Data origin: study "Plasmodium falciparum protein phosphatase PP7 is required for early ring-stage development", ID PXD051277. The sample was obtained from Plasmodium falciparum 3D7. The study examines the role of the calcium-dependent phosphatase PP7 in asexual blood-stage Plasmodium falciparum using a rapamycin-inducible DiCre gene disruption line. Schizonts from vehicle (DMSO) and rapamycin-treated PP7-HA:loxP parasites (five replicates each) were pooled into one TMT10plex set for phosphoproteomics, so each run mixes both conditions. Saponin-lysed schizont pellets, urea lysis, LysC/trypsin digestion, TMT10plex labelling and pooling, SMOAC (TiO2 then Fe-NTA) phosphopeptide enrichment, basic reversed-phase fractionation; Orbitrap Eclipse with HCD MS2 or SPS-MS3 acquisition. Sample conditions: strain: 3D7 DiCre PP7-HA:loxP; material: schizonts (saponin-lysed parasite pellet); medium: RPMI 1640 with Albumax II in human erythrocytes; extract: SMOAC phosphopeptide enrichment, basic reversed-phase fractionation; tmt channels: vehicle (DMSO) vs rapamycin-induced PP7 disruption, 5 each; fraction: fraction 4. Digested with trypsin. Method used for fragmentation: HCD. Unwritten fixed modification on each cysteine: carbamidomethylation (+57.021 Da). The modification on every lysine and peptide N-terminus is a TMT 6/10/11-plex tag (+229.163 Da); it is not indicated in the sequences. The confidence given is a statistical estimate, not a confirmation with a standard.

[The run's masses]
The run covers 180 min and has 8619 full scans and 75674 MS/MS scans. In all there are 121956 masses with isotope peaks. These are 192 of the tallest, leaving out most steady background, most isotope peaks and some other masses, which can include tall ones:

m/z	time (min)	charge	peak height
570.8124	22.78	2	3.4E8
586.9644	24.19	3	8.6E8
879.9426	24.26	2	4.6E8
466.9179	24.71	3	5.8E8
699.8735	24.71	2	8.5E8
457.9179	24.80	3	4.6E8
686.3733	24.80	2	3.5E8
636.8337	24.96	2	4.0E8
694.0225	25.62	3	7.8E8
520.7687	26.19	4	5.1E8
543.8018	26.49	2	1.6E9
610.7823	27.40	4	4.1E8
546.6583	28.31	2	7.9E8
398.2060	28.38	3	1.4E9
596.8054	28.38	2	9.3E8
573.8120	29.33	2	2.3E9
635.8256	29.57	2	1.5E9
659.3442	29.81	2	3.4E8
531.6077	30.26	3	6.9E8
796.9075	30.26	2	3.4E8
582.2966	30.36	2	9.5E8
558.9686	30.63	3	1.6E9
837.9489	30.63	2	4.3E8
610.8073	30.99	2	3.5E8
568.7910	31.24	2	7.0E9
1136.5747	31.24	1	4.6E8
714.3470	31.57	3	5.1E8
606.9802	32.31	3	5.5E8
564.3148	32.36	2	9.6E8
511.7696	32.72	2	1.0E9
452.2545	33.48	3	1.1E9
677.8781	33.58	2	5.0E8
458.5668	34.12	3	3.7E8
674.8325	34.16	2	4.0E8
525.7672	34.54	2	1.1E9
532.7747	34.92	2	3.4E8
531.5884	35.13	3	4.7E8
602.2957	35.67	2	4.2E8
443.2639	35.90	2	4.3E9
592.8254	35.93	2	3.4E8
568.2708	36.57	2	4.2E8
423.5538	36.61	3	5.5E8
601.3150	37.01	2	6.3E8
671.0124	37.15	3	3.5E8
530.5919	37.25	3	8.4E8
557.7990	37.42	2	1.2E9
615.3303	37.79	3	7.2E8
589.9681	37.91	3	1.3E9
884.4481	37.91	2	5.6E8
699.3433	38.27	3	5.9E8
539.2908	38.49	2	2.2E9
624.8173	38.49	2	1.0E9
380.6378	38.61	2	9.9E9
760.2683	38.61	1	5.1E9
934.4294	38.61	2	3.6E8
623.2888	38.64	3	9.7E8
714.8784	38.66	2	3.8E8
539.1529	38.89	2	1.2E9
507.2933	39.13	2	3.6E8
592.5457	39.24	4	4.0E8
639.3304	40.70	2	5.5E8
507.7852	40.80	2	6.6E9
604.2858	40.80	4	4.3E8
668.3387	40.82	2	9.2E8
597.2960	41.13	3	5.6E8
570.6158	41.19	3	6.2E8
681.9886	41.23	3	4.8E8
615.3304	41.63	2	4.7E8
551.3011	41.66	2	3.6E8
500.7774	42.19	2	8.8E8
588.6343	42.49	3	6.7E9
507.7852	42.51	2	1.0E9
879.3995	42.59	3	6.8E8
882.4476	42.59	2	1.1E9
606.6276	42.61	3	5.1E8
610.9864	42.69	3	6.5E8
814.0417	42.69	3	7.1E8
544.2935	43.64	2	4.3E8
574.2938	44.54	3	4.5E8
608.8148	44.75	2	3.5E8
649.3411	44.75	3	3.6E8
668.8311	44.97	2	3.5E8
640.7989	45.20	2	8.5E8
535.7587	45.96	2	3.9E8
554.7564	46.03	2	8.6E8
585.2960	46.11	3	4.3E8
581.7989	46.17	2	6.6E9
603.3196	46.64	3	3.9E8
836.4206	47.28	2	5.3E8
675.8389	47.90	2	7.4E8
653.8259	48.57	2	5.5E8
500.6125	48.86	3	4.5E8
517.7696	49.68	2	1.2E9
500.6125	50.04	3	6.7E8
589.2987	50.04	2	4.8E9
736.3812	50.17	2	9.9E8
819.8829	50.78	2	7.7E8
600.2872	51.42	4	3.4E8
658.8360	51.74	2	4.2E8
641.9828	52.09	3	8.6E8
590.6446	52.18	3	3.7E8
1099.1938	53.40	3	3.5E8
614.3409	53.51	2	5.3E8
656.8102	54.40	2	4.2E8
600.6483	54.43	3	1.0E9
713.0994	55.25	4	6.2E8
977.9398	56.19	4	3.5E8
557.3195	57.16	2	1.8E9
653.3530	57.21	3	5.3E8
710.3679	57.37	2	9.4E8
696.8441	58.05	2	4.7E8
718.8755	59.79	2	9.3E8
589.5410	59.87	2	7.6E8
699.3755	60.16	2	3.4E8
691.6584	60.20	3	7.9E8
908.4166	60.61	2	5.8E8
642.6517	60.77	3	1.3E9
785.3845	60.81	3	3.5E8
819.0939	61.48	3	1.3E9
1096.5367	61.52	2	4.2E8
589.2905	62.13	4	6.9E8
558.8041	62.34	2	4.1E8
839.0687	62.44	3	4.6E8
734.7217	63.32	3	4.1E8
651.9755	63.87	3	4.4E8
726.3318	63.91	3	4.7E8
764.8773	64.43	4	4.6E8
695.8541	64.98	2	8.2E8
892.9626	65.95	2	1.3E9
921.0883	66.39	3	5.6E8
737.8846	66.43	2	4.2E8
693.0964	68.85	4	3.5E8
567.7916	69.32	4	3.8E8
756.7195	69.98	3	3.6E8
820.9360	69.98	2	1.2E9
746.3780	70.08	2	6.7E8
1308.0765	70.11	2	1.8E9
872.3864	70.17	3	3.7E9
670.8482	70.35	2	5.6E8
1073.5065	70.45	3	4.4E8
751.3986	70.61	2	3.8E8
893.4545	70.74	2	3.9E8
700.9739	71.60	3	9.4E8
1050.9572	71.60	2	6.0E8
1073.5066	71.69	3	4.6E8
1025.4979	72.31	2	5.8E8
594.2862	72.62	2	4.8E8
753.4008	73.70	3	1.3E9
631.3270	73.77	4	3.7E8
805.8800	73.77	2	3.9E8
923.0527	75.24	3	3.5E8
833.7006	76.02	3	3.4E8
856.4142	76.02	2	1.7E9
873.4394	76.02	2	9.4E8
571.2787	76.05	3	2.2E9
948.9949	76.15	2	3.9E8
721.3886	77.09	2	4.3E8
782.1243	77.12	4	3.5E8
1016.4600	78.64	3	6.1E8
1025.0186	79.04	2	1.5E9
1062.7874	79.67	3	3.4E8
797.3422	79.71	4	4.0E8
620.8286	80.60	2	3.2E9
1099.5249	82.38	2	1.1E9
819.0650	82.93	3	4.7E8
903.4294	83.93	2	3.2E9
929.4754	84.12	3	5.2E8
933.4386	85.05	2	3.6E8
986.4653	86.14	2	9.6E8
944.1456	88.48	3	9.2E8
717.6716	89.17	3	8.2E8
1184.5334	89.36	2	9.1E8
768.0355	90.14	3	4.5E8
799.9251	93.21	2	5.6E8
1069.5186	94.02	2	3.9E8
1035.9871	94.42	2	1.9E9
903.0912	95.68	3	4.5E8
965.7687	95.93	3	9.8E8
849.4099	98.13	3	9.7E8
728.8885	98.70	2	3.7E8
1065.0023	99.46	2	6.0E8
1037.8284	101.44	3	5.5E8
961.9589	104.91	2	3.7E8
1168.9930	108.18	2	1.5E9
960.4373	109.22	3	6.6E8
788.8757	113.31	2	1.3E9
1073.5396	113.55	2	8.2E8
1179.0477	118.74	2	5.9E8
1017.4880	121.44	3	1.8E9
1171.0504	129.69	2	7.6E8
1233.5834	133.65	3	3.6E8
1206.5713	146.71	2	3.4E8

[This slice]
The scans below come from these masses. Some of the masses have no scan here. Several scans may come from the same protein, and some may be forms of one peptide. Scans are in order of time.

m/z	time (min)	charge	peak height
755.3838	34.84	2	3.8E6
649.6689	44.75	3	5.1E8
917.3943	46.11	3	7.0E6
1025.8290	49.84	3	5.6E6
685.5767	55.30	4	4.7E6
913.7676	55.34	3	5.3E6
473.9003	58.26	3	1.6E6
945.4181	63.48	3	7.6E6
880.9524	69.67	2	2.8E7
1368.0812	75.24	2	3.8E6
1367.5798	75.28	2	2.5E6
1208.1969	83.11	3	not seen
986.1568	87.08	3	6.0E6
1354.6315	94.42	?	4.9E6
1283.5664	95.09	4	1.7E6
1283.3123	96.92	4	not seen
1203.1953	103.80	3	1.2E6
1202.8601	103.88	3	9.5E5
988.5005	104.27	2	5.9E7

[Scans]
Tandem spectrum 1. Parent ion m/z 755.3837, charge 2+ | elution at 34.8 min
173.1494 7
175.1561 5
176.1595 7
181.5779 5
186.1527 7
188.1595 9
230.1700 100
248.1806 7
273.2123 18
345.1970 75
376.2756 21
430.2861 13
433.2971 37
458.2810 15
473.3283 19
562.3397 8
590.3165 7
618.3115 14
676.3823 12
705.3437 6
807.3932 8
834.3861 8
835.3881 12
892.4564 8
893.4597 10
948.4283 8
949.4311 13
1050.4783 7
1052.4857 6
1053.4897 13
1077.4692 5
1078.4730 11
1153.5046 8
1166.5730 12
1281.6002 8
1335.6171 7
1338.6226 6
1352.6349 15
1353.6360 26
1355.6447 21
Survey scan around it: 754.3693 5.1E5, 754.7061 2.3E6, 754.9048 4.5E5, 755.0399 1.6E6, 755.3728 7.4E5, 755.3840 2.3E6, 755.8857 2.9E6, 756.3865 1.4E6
Putative peptide: DICSENEGK (99%)
Protein: Hexose transporter 1 (HT1, Q7KWJ5)
Marked peaks: y1 at 376.28, y2 at 433.30, y3 at 562.34, y4 at 676.38, y6 at 892.46, y7 at 1052.49, b1 at 345.20, b2 at 458.28, b3 at 618.31, b4 at 705.34, b5 at 834.39, b6 at 948.43, b7 at 1077.47, a2 at 430.29, a3 at 590.32, cleaved tag at 230.17

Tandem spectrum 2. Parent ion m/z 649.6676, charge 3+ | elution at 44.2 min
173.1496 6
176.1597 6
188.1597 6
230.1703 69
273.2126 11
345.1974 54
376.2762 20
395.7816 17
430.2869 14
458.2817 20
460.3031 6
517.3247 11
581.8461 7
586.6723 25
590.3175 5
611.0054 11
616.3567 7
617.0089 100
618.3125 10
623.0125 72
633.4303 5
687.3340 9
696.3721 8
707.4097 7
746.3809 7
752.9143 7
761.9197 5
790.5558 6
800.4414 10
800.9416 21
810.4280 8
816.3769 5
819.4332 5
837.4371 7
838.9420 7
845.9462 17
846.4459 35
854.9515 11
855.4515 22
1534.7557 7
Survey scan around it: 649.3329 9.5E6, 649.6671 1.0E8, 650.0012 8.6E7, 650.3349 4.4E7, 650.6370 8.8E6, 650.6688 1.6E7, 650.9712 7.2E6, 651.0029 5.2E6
Against scan 1, the neutral mass is about 437.23 Da heavier. The peaks in common include scan 1's b1, b2, b3 and y1.
Putative peptide: DICS(ph)ENEGKK (99%)
Protein: Hexose transporter 1 (HT1, Q7KWJ5)
Marked peaks: y1 at 376.28, y3 at 790.56, y3++ at 395.78, y4++ at 460.30, y5++ at 517.32, y6++ at 581.85, b1 at 345.20, b2 at 458.28, b3 at 618.31, y7-H3PO4++ at 616.36, y8-H3PO4++ at 696.37, y9-H3PO4++ at 752.91, b4-H3PO4 at 687.33, b5-H3PO4 at 816.38, a2 at 430.29, a3 at 590.32, parent-H3PO4+++ at 617.01, cleaved tag at 230.17

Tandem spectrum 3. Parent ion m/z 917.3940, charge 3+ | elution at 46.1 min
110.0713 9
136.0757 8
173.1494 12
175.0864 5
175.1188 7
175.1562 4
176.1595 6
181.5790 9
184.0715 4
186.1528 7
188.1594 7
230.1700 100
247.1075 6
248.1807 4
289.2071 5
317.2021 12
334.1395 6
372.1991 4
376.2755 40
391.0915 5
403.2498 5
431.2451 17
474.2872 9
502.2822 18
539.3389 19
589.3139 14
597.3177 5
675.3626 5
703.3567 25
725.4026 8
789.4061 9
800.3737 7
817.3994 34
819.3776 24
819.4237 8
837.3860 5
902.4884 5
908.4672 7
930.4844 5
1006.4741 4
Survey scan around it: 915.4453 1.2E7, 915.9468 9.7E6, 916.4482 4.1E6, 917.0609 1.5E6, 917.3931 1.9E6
Putative peptide: SNASNNICDDM(ox)YNS(ph)NGEYK (85%)
Protein: Pre-mRNA-processing factor 40, putative (PF3D7_1316500, A0A5K1K8A8)
Marked peaks: y1 at 376.28, y2 at 539.34, y4 at 725.40, b1 at 317.20, b2 at 431.25, b3 at 502.28, b4 at 589.31, b5 at 703.36, b6 at 817.40, b7 at 930.48, y6-H3PO4 at 908.47, b6-NH3 at 800.37, a1 at 289.21, a2 at 403.25, a3 at 474.29, a5 at 675.36, a6 at 789.41, a7 at 902.49, CDD internal at 391.09, imm Y at 136.08, cleaved tag at 230.17

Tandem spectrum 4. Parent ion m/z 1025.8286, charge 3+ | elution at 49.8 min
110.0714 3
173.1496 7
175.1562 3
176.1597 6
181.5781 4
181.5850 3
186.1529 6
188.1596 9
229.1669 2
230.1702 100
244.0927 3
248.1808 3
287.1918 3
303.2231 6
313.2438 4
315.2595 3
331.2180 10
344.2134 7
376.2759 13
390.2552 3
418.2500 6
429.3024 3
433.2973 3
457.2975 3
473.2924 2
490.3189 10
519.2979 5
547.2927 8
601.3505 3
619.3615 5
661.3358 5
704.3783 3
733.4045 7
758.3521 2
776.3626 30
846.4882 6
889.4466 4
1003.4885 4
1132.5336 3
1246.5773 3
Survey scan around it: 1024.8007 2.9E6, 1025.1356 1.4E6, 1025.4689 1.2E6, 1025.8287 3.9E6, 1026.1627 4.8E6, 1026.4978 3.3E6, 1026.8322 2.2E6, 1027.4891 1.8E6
Putative peptide: TSENDINENKTS(ph)ENDINENK (60%) or TSENDINENKT(ph)SENDINENK (35%)
The peaks do not settle the modification site.
Protein: Uncharacterized protein (PF3D7_0408100, Q9U0K5)
Marked peaks, taking the likeliest candidate: y1 at 376.28, y2 at 490.32, y3 at 619.36, y4 at 733.40, y5 at 846.49, b1 at 331.22, b2 at 418.25, b3 at 547.29, b4 at 661.34, b5 at 776.36, b6 at 889.45, b7 at 1003.49, b8 at 1132.53, b9 at 1246.58, y2-NH3 at 473.29, y3-H2O at 601.35, b5-H2O at 758.35, a1 at 303.22, a2 at 390.26, a3 at 519.30, EN internal at 244.09, cleaved tag at 230.17

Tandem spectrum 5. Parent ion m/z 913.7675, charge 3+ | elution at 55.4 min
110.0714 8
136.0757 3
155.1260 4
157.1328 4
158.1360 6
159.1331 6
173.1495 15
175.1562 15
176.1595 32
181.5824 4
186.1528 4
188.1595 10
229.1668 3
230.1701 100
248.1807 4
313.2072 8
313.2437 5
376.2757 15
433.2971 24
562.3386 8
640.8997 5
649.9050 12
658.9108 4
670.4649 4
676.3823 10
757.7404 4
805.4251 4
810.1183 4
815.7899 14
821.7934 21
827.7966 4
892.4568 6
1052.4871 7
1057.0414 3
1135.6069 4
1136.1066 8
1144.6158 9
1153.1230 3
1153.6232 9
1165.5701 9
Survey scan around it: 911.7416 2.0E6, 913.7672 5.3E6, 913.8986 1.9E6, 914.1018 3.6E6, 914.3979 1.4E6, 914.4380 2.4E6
Relative to scan 1, the neutral mass is about 1229.53 Da heavier. Recurring here: that scan's y1, y2, y3, y4, y6 and y7.
Putative peptide: T(ph)KS(ph)S(ph)KDICSENEGK (99%)
Protein: Hexose transporter 1 (HT1, Q7KWJ5)
Marked peaks: y1 at 376.28, y2 at 433.30, y3 at 562.34, y4 at 676.38, y5 at 805.43, y6 at 892.46, y7 at 1052.49, y8 at 1165.57, b2-H3PO4 at 670.46, cleaved tag at 230.17

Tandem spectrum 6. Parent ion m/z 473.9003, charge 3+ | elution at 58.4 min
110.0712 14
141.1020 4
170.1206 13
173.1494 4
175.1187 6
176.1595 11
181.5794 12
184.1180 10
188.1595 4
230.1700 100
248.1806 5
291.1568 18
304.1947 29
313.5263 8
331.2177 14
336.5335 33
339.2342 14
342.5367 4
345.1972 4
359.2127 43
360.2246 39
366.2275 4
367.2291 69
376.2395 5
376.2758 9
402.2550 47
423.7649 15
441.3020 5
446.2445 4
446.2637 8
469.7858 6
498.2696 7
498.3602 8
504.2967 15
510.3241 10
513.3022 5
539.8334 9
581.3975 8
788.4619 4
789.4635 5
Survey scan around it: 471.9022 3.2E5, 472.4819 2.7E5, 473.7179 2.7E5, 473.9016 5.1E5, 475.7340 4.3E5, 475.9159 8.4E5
Putative peptide: HMT(ph)KS(ph)VV (45%)
Protein: Hexose transporter 1 (HT1, Q7KWJ5), if the peptide is right
Marked peaks: b1 at 367.23, b1++ at 184.12, b2 at 498.27, b3-H3PO4++ at 291.16, b4-H3PO4++ at 469.79, a1 at 339.23, imm H at 110.07, cleaved tag at 230.17

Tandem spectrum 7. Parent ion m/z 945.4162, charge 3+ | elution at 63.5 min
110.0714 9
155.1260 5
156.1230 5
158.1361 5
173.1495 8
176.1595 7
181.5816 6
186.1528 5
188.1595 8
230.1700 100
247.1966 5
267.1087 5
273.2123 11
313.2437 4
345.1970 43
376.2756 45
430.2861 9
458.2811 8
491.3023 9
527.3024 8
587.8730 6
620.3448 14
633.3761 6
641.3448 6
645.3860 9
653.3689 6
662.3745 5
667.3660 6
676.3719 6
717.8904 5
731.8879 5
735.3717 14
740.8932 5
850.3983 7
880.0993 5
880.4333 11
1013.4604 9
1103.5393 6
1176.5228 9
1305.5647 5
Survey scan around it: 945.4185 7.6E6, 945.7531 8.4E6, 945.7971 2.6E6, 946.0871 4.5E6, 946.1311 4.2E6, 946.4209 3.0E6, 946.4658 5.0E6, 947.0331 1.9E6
Putative peptide: DIS(ph)NS(ph)KEHEYYDDEDK (60%) or DIS(ph)NSKEHEY(ph)YDDEDK (30%)
The peaks do not settle the modification site.
Protein: Pre-mRNA-processing factor 40, putative (PF3D7_1316500, A0A5K1K8A8)
Marked peaks, taking the likeliest candidate: y1 at 376.28, y2 at 491.30, y3 at 620.34, y4 at 735.37, y5 at 850.40, y6 at 1013.46, y7 at 1176.52, y8 at 1305.56, b1 at 345.20, b2 at 458.28, b3-H3PO4 at 527.30, b4-H3PO4 at 641.34, a2 at 430.29, EH internal at 267.11, imm H at 110.07, cleaved tag at 230.17

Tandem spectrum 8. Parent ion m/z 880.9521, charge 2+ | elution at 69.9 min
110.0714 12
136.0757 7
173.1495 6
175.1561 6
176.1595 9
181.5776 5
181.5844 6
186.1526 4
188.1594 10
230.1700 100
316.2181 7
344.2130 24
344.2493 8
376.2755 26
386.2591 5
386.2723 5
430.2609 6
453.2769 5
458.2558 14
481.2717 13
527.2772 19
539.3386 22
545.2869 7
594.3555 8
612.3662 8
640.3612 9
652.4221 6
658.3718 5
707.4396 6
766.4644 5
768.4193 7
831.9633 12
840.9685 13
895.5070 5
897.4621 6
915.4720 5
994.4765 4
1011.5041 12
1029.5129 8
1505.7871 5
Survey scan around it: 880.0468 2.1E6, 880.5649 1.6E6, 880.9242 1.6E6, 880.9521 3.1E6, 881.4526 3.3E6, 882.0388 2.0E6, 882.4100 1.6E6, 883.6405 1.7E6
Putative peptide: NNS(ph)LQENIYK (99%)
Protein: Uncharacterized protein (PF3D7_0931500, C0H580)
Marked peaks: y1 at 376.28, y2 at 539.34, y3 at 652.42, y4 at 766.46, y5 at 895.51, b1 at 344.21, b2 at 458.26, b3-H3PO4 at 527.28, b4-H3PO4 at 640.36, b5-H3PO4 at 768.42, b6-H3PO4 at 897.46, b7-H3PO4 at 1011.50, a1 at 316.22, a2 at 430.26, parent-H3PO4++ at 831.96, imm Y at 136.08, cleaved tag at 230.17

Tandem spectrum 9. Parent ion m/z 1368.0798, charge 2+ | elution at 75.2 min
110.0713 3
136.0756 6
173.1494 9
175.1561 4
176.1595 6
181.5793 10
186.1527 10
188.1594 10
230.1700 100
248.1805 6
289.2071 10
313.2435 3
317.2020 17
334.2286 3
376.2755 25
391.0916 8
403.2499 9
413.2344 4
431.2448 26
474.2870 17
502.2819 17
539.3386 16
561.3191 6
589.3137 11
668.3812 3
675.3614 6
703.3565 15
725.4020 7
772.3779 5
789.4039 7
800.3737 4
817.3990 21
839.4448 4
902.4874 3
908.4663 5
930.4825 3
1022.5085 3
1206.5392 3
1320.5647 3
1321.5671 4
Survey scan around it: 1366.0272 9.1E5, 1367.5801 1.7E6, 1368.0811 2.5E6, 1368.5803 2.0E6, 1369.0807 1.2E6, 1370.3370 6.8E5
Putative peptide: SNASNNICDDMYNS(ph)NGEYK as its M+1 isotope (98%)
Protein: Pre-mRNA-processing factor 40, putative (PF3D7_1316500, A0A5K1K8A8)
Marked peaks: y1 at 376.28, y2 at 539.34, y3 at 668.38, y4 at 725.40, y5 at 839.44, b1 at 317.20, b2 at 431.24, b3 at 502.28, b4 at 589.31, b5 at 703.36, b6 at 817.40, b7 at 930.48, b10 at 1320.56, y6-H3PO4 at 908.47, y7-H3PO4 at 1022.51, b2-H2O at 413.23, b6-NH3 at 800.37, a1 at 289.21, a2 at 403.25, a3 at 474.29, a4 at 561.32, a5 at 675.36, a6 at 789.40, a7 at 902.49, CDD internal at 391.09, imm Y at 136.08, cleaved tag at 230.17, b10 13C at 1321.57

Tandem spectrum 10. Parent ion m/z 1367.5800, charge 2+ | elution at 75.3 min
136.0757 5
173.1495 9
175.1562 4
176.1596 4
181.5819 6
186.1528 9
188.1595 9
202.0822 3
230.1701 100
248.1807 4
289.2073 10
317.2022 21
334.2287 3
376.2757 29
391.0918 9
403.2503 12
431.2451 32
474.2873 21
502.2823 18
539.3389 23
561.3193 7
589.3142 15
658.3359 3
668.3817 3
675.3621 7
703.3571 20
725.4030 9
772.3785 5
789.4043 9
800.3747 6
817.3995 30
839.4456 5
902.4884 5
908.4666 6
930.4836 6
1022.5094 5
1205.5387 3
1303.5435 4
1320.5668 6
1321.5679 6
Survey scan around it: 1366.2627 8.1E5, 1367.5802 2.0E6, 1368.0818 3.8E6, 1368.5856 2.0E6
Relative to scan 3, the neutral mass is about 16.01 Da lighter. Shared peaks include scan 3's b3, b4, b5, b6, b7, y1, y2 and y4.
Putative peptide: SNASNNICDDMYNS(ph)NGEYK (98%)
Protein: Pre-mRNA-processing factor 40, putative (PF3D7_1316500, A0A5K1K8A8)
Marked peaks: y1 at 376.28, y2 at 539.34, y3 at 668.38, y4 at 725.40, y5 at 839.45, b1 at 317.20, b2 at 431.25, b3 at 502.28, b4 at 589.31, b5 at 703.36, b6 at 817.40, b7 at 930.48, b9 at 1205.54, b10 at 1320.57, y6-H3PO4 at 908.47, y7-H3PO4 at 1022.51, b6-NH3 at 800.37, b10-NH3 at 1303.54, a1 at 289.21, a2 at 403.25, a3 at 474.29, a4 at 561.32, a5 at 675.36, a6 at 789.40, a7 at 902.49, SN internal at 202.08, CDD internal at 391.09, imm Y at 136.08, cleaved tag at 230.17, b10 13C at 1321.57

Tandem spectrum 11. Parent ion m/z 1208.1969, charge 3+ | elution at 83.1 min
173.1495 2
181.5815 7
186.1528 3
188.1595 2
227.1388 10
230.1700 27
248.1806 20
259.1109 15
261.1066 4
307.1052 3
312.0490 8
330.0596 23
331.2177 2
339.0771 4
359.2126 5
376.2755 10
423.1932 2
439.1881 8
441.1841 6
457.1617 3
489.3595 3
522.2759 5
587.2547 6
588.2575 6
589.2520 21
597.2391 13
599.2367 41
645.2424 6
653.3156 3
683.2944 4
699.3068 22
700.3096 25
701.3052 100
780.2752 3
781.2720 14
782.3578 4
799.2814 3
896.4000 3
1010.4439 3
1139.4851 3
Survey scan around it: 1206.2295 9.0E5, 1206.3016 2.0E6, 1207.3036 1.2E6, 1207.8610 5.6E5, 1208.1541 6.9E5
Putative peptide: EYMENNEQSM(ox)NQSDDNALTNTS(ph)YEIK (30%) or EYMENNEQSM(ox)NQSDDNALTNTSY(ph)EIK (15%) or EYMENNEQSM(ox)NQSDDNALTNT(ph)SYEIK (15%) or EYMENNEQSM(ox)NQSDDNALT(ph)NTSYEIK (10%)
The peaks do not settle the modification site.
Protein: Uncharacterized protein (PF3D7_0408100, Q9U0K5), if the peptide is right
Marked peaks, taking the likeliest candidate: y1 at 376.28, y2 at 489.36, b1 at 359.21, b2 at 522.28, b3 at 653.32, b4 at 782.36, b5 at 896.40, b6 at 1010.44, b7 at 1139.49, a1 at 331.22, cleaved tag at 230.17

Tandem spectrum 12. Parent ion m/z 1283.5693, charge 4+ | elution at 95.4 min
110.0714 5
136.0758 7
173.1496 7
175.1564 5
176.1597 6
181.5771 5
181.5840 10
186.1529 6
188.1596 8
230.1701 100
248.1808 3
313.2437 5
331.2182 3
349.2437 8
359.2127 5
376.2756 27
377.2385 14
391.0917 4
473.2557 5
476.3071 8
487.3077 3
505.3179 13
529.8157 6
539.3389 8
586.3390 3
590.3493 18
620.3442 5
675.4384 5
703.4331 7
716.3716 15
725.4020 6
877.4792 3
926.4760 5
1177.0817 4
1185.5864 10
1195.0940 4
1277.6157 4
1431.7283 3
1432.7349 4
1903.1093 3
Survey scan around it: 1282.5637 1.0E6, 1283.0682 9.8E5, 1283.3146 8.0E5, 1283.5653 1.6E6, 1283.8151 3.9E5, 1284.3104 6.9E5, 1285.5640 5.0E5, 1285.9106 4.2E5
Putative peptide: ENIKDEEDPEAETNDKS(ph)NAS(ph)NNICDDMYNSNGEYK as its M+2 isotope (20%) or ENIKDEEDPEAET(ph)NDKS(ph)NASNNICDDMYNSNGEYK as its M+2 isotope (10%) or ENIKDEEDPEAET(ph)NDKSNAS(ph)NNICDDMYNSNGEYK as its M+2 isotope (10%) or ENIKDEEDPEAETNDKSNAS(ph)NNICDDMY(ph)NSNGEYK as its M+2 isotope (10%)
The peaks do not settle the modification site.
Protein: Pre-mRNA-processing factor 40, putative (PF3D7_1316500, A0A5K1K8A8), if the peptide is right
Marked peaks, taking the likeliest candidate: y1 at 376.28, y2 at 539.34, y4 at 725.40, y6 at 926.48, b1 at 359.21, b2 at 473.26, b3 at 586.34, b5++ at 529.82, b8 at 1431.73, b8++ at 716.37, a1 at 331.22, CDD internal at 391.09, imm Y at 136.08, cleaved tag at 230.17, b8 13C at 1432.73

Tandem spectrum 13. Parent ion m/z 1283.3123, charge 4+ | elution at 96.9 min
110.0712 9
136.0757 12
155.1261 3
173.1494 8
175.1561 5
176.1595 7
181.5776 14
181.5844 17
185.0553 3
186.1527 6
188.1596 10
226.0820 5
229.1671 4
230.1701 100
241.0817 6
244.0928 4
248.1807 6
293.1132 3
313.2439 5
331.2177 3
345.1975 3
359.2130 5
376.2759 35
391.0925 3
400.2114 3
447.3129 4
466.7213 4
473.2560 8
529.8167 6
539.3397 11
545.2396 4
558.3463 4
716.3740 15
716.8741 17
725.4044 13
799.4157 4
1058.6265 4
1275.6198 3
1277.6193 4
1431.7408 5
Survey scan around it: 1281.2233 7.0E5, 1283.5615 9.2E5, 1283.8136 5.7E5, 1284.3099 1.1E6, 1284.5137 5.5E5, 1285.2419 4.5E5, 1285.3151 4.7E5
Putative peptide: ENIKDEEDPEAET(ph)NDKS(ph)NASNNICDDMYNSN(deam)GEYK (10%) or ENIKDEEDPEAETNDKSNAS(ph)NNICDDMYNS(ph)NGEYK as its M+1 isotope (5%) or ENIKDEEDPEAETNDKS(ph)NASNNICDDMYNS(ph)NGEYK as its M+1 isotope (5%) or ENIKDEEDPEAETNDKSNASNNICDDMY(ph)NS(ph)NGEYK as its M+1 isotope (5%)
Protein: Pre-mRNA-processing factor 40, putative (PF3D7_1316500, A0A5K1K8A8), if the peptide is right
Marked peaks, taking the likeliest candidate: y1 at 376.28, y2 at 539.34, y4 at 725.40, b1 at 359.21, b2 at 473.26, b5 at 1058.63, b5++ at 529.82, b8 at 1431.74, b8++ at 716.37, a1 at 331.22, a3 at 558.35, CDD internal at 391.09, imm Y at 136.08, cleaved tag at 230.17, b8++ 13C at 716.87

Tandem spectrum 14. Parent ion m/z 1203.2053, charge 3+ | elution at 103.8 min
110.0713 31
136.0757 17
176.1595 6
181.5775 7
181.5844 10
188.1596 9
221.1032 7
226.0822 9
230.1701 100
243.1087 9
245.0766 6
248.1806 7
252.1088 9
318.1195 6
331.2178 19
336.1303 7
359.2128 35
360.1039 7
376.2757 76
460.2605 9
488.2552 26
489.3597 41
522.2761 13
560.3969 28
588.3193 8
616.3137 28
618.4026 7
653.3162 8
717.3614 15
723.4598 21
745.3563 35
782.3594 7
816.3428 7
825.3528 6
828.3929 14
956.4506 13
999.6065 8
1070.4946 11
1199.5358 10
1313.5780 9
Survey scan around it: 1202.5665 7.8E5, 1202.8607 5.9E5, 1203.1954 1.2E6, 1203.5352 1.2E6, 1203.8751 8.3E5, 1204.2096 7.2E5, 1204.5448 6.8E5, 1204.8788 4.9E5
Putative peptide: EYMENNEQSMNQSDDNALTNTS(ph)YEIK as its M+1 isotope (25%) or EYMENNEQSMNQSDDNALTNT(ph)SYEIK as its M+1 isotope (15%) or EYMENNEQSMNQSDDNALTNTSY(ph)EIK as its M+1 isotope (10%) or EYMENNEQSMNQSDDNALT(ph)NTSYEIK as its M+1 isotope (10%)
The peaks do not settle the modification site.
Protein: Uncharacterized protein (PF3D7_0408100, Q9U0K5), if the peptide is right
Marked peaks, taking the likeliest candidate: y1 at 376.28, y2 at 489.36, y3 at 618.40, b1 at 359.21, b2 at 522.28, b3 at 653.32, b4 at 782.36, a1 at 331.22, imm Y at 136.08, cleaved tag at 230.17

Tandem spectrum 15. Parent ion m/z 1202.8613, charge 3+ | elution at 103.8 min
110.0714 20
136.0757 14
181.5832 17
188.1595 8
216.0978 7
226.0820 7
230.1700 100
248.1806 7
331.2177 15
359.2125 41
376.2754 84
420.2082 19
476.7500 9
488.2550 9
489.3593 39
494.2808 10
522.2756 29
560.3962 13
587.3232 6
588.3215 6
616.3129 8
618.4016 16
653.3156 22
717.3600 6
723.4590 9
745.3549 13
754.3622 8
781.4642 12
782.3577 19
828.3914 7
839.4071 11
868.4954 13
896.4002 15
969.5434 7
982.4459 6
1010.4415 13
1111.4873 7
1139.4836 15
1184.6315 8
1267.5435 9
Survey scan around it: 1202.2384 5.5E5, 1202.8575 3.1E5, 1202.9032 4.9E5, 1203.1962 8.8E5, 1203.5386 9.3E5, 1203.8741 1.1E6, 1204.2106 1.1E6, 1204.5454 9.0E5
Putative peptide: EYMENNEQS(ph)MNQSDDNALTNTSYEIK (55%) or EYMENNEQSMNQS(ph)DDNALTNTSYEIK (40%)
The peaks do not settle the modification site.
Protein: Uncharacterized protein (PF3D7_0408100, Q9U0K5)
Marked peaks, taking the likeliest candidate: y1 at 376.28, y2 at 489.36, y3 at 618.40, y4 at 781.46, y5 at 868.50, y6 at 969.54, y8 at 1184.63, b1 at 359.21, b2 at 522.28, b3 at 653.32, b4 at 782.36, b5 at 896.40, b6 at 1010.44, b7 at 1139.48, b8 at 1267.54, a1 at 331.22, a2 at 494.28, a4 at 754.36, a6 at 982.45, a7 at 1111.49, QS internal at 216.10, imm Y at 136.08, cleaved tag at 230.17

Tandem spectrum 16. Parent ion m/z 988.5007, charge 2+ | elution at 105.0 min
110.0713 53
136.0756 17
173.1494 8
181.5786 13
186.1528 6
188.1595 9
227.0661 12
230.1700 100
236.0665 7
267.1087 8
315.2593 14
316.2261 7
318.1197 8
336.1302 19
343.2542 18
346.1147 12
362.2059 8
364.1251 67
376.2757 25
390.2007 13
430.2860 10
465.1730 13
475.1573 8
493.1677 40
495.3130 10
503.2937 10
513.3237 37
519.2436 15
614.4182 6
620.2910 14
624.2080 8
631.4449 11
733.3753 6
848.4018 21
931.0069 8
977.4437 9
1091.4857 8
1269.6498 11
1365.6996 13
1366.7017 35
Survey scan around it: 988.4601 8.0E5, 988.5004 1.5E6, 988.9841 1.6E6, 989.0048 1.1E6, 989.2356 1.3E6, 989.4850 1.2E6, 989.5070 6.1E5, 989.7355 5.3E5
Putative peptide: no peptide assigned

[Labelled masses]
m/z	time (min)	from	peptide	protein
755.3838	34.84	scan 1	DICSENEGK	HT1
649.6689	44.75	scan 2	DICS(ph)ENEGKK	HT1
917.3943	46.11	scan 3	SNASNNICDDM(ox)YNS(ph)NGEYK	Pre-mRNA-processing factor 40, putative (A0A5K1K8A8)
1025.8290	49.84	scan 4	TSENDINENKTS(ph)ENDINENK (site uncertain)	Uncharacterized protein (Q9U0K5)
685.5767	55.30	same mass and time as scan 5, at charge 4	T(ph)KS(ph)S(ph)KDICSENEGK	HT1
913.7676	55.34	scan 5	T(ph)KS(ph)S(ph)KDICSENEGK	HT1
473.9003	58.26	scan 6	HMT(ph)KS(ph)VV (only a guess)	HT1, if the peptide is right
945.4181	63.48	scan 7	DIS(ph)NS(ph)KEHEYYDDEDK (site uncertain)	Pre-mRNA-processing factor 40, putative (A0A5K1K8A8)
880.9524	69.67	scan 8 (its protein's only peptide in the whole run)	NNS(ph)LQENIYK	Uncharacterized protein (C0H580) (rests on one peptide)
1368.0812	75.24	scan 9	SNASNNICDDMYNS(ph)NGEYK as its M+1 isotope	Pre-mRNA-processing factor 40, putative (A0A5K1K8A8)
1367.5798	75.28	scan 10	SNASNNICDDMYNS(ph)NGEYK	Pre-mRNA-processing factor 40, putative (A0A5K1K8A8)
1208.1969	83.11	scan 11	EYMENNEQSM(ox)NQSDDNALTNTS(ph)YEIK (only a guess)	Uncharacterized protein (Q9U0K5), if the peptide is right
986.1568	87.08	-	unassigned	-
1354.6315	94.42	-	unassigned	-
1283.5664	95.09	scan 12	ENIKDEEDPEAETNDKS(ph)NAS(ph)NNICDDMYNSNGEYK as its M+2 isotope (only a guess)	Pre-mRNA-processing factor 40, putative (A0A5K1K8A8), if the peptide is right
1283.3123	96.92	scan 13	ENIKDEEDPEAET(ph)NDKS(ph)NASNNICDDMYNSN(deam)GEYK (only a guess)	Pre-mRNA-processing factor 40, putative (A0A5K1K8A8), if the peptide is right
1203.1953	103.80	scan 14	EYMENNEQSMNQSDDNALTNTS(ph)YEIK as its M+1 isotope (only a guess)	Uncharacterized protein (Q9U0K5), if the peptide is right
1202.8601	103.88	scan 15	EYMENNEQS(ph)MNQSDDNALTNTSYEIK (site uncertain)	Uncharacterized protein (Q9U0K5)
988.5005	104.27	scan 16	unassigned	-

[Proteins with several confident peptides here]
- Scans 1, 2 and 5: 3 peptides of Hexose transporter 1 (HT1, Q7KWJ5). These scans cover residues 2-16 of its 504 residues. Scan 6 may belong here too.
- Scans 3, 7, 9 and 10: 2 peptides of Pre-mRNA-processing factor 40, putative (PF3D7_1316500, A0A5K1K8A8). These scans cover residues 370-388 and 859-874 of its 906 residues. Scans 12 and 13 may belong here too.
- Scans 4 and 15: 2 peptides of Uncharacterized protein (PF3D7_0408100, Q9U0K5). These scans cover residues 893-912 and 984-1009 of its 1121 residues. Scans 11 and 14 may belong here too.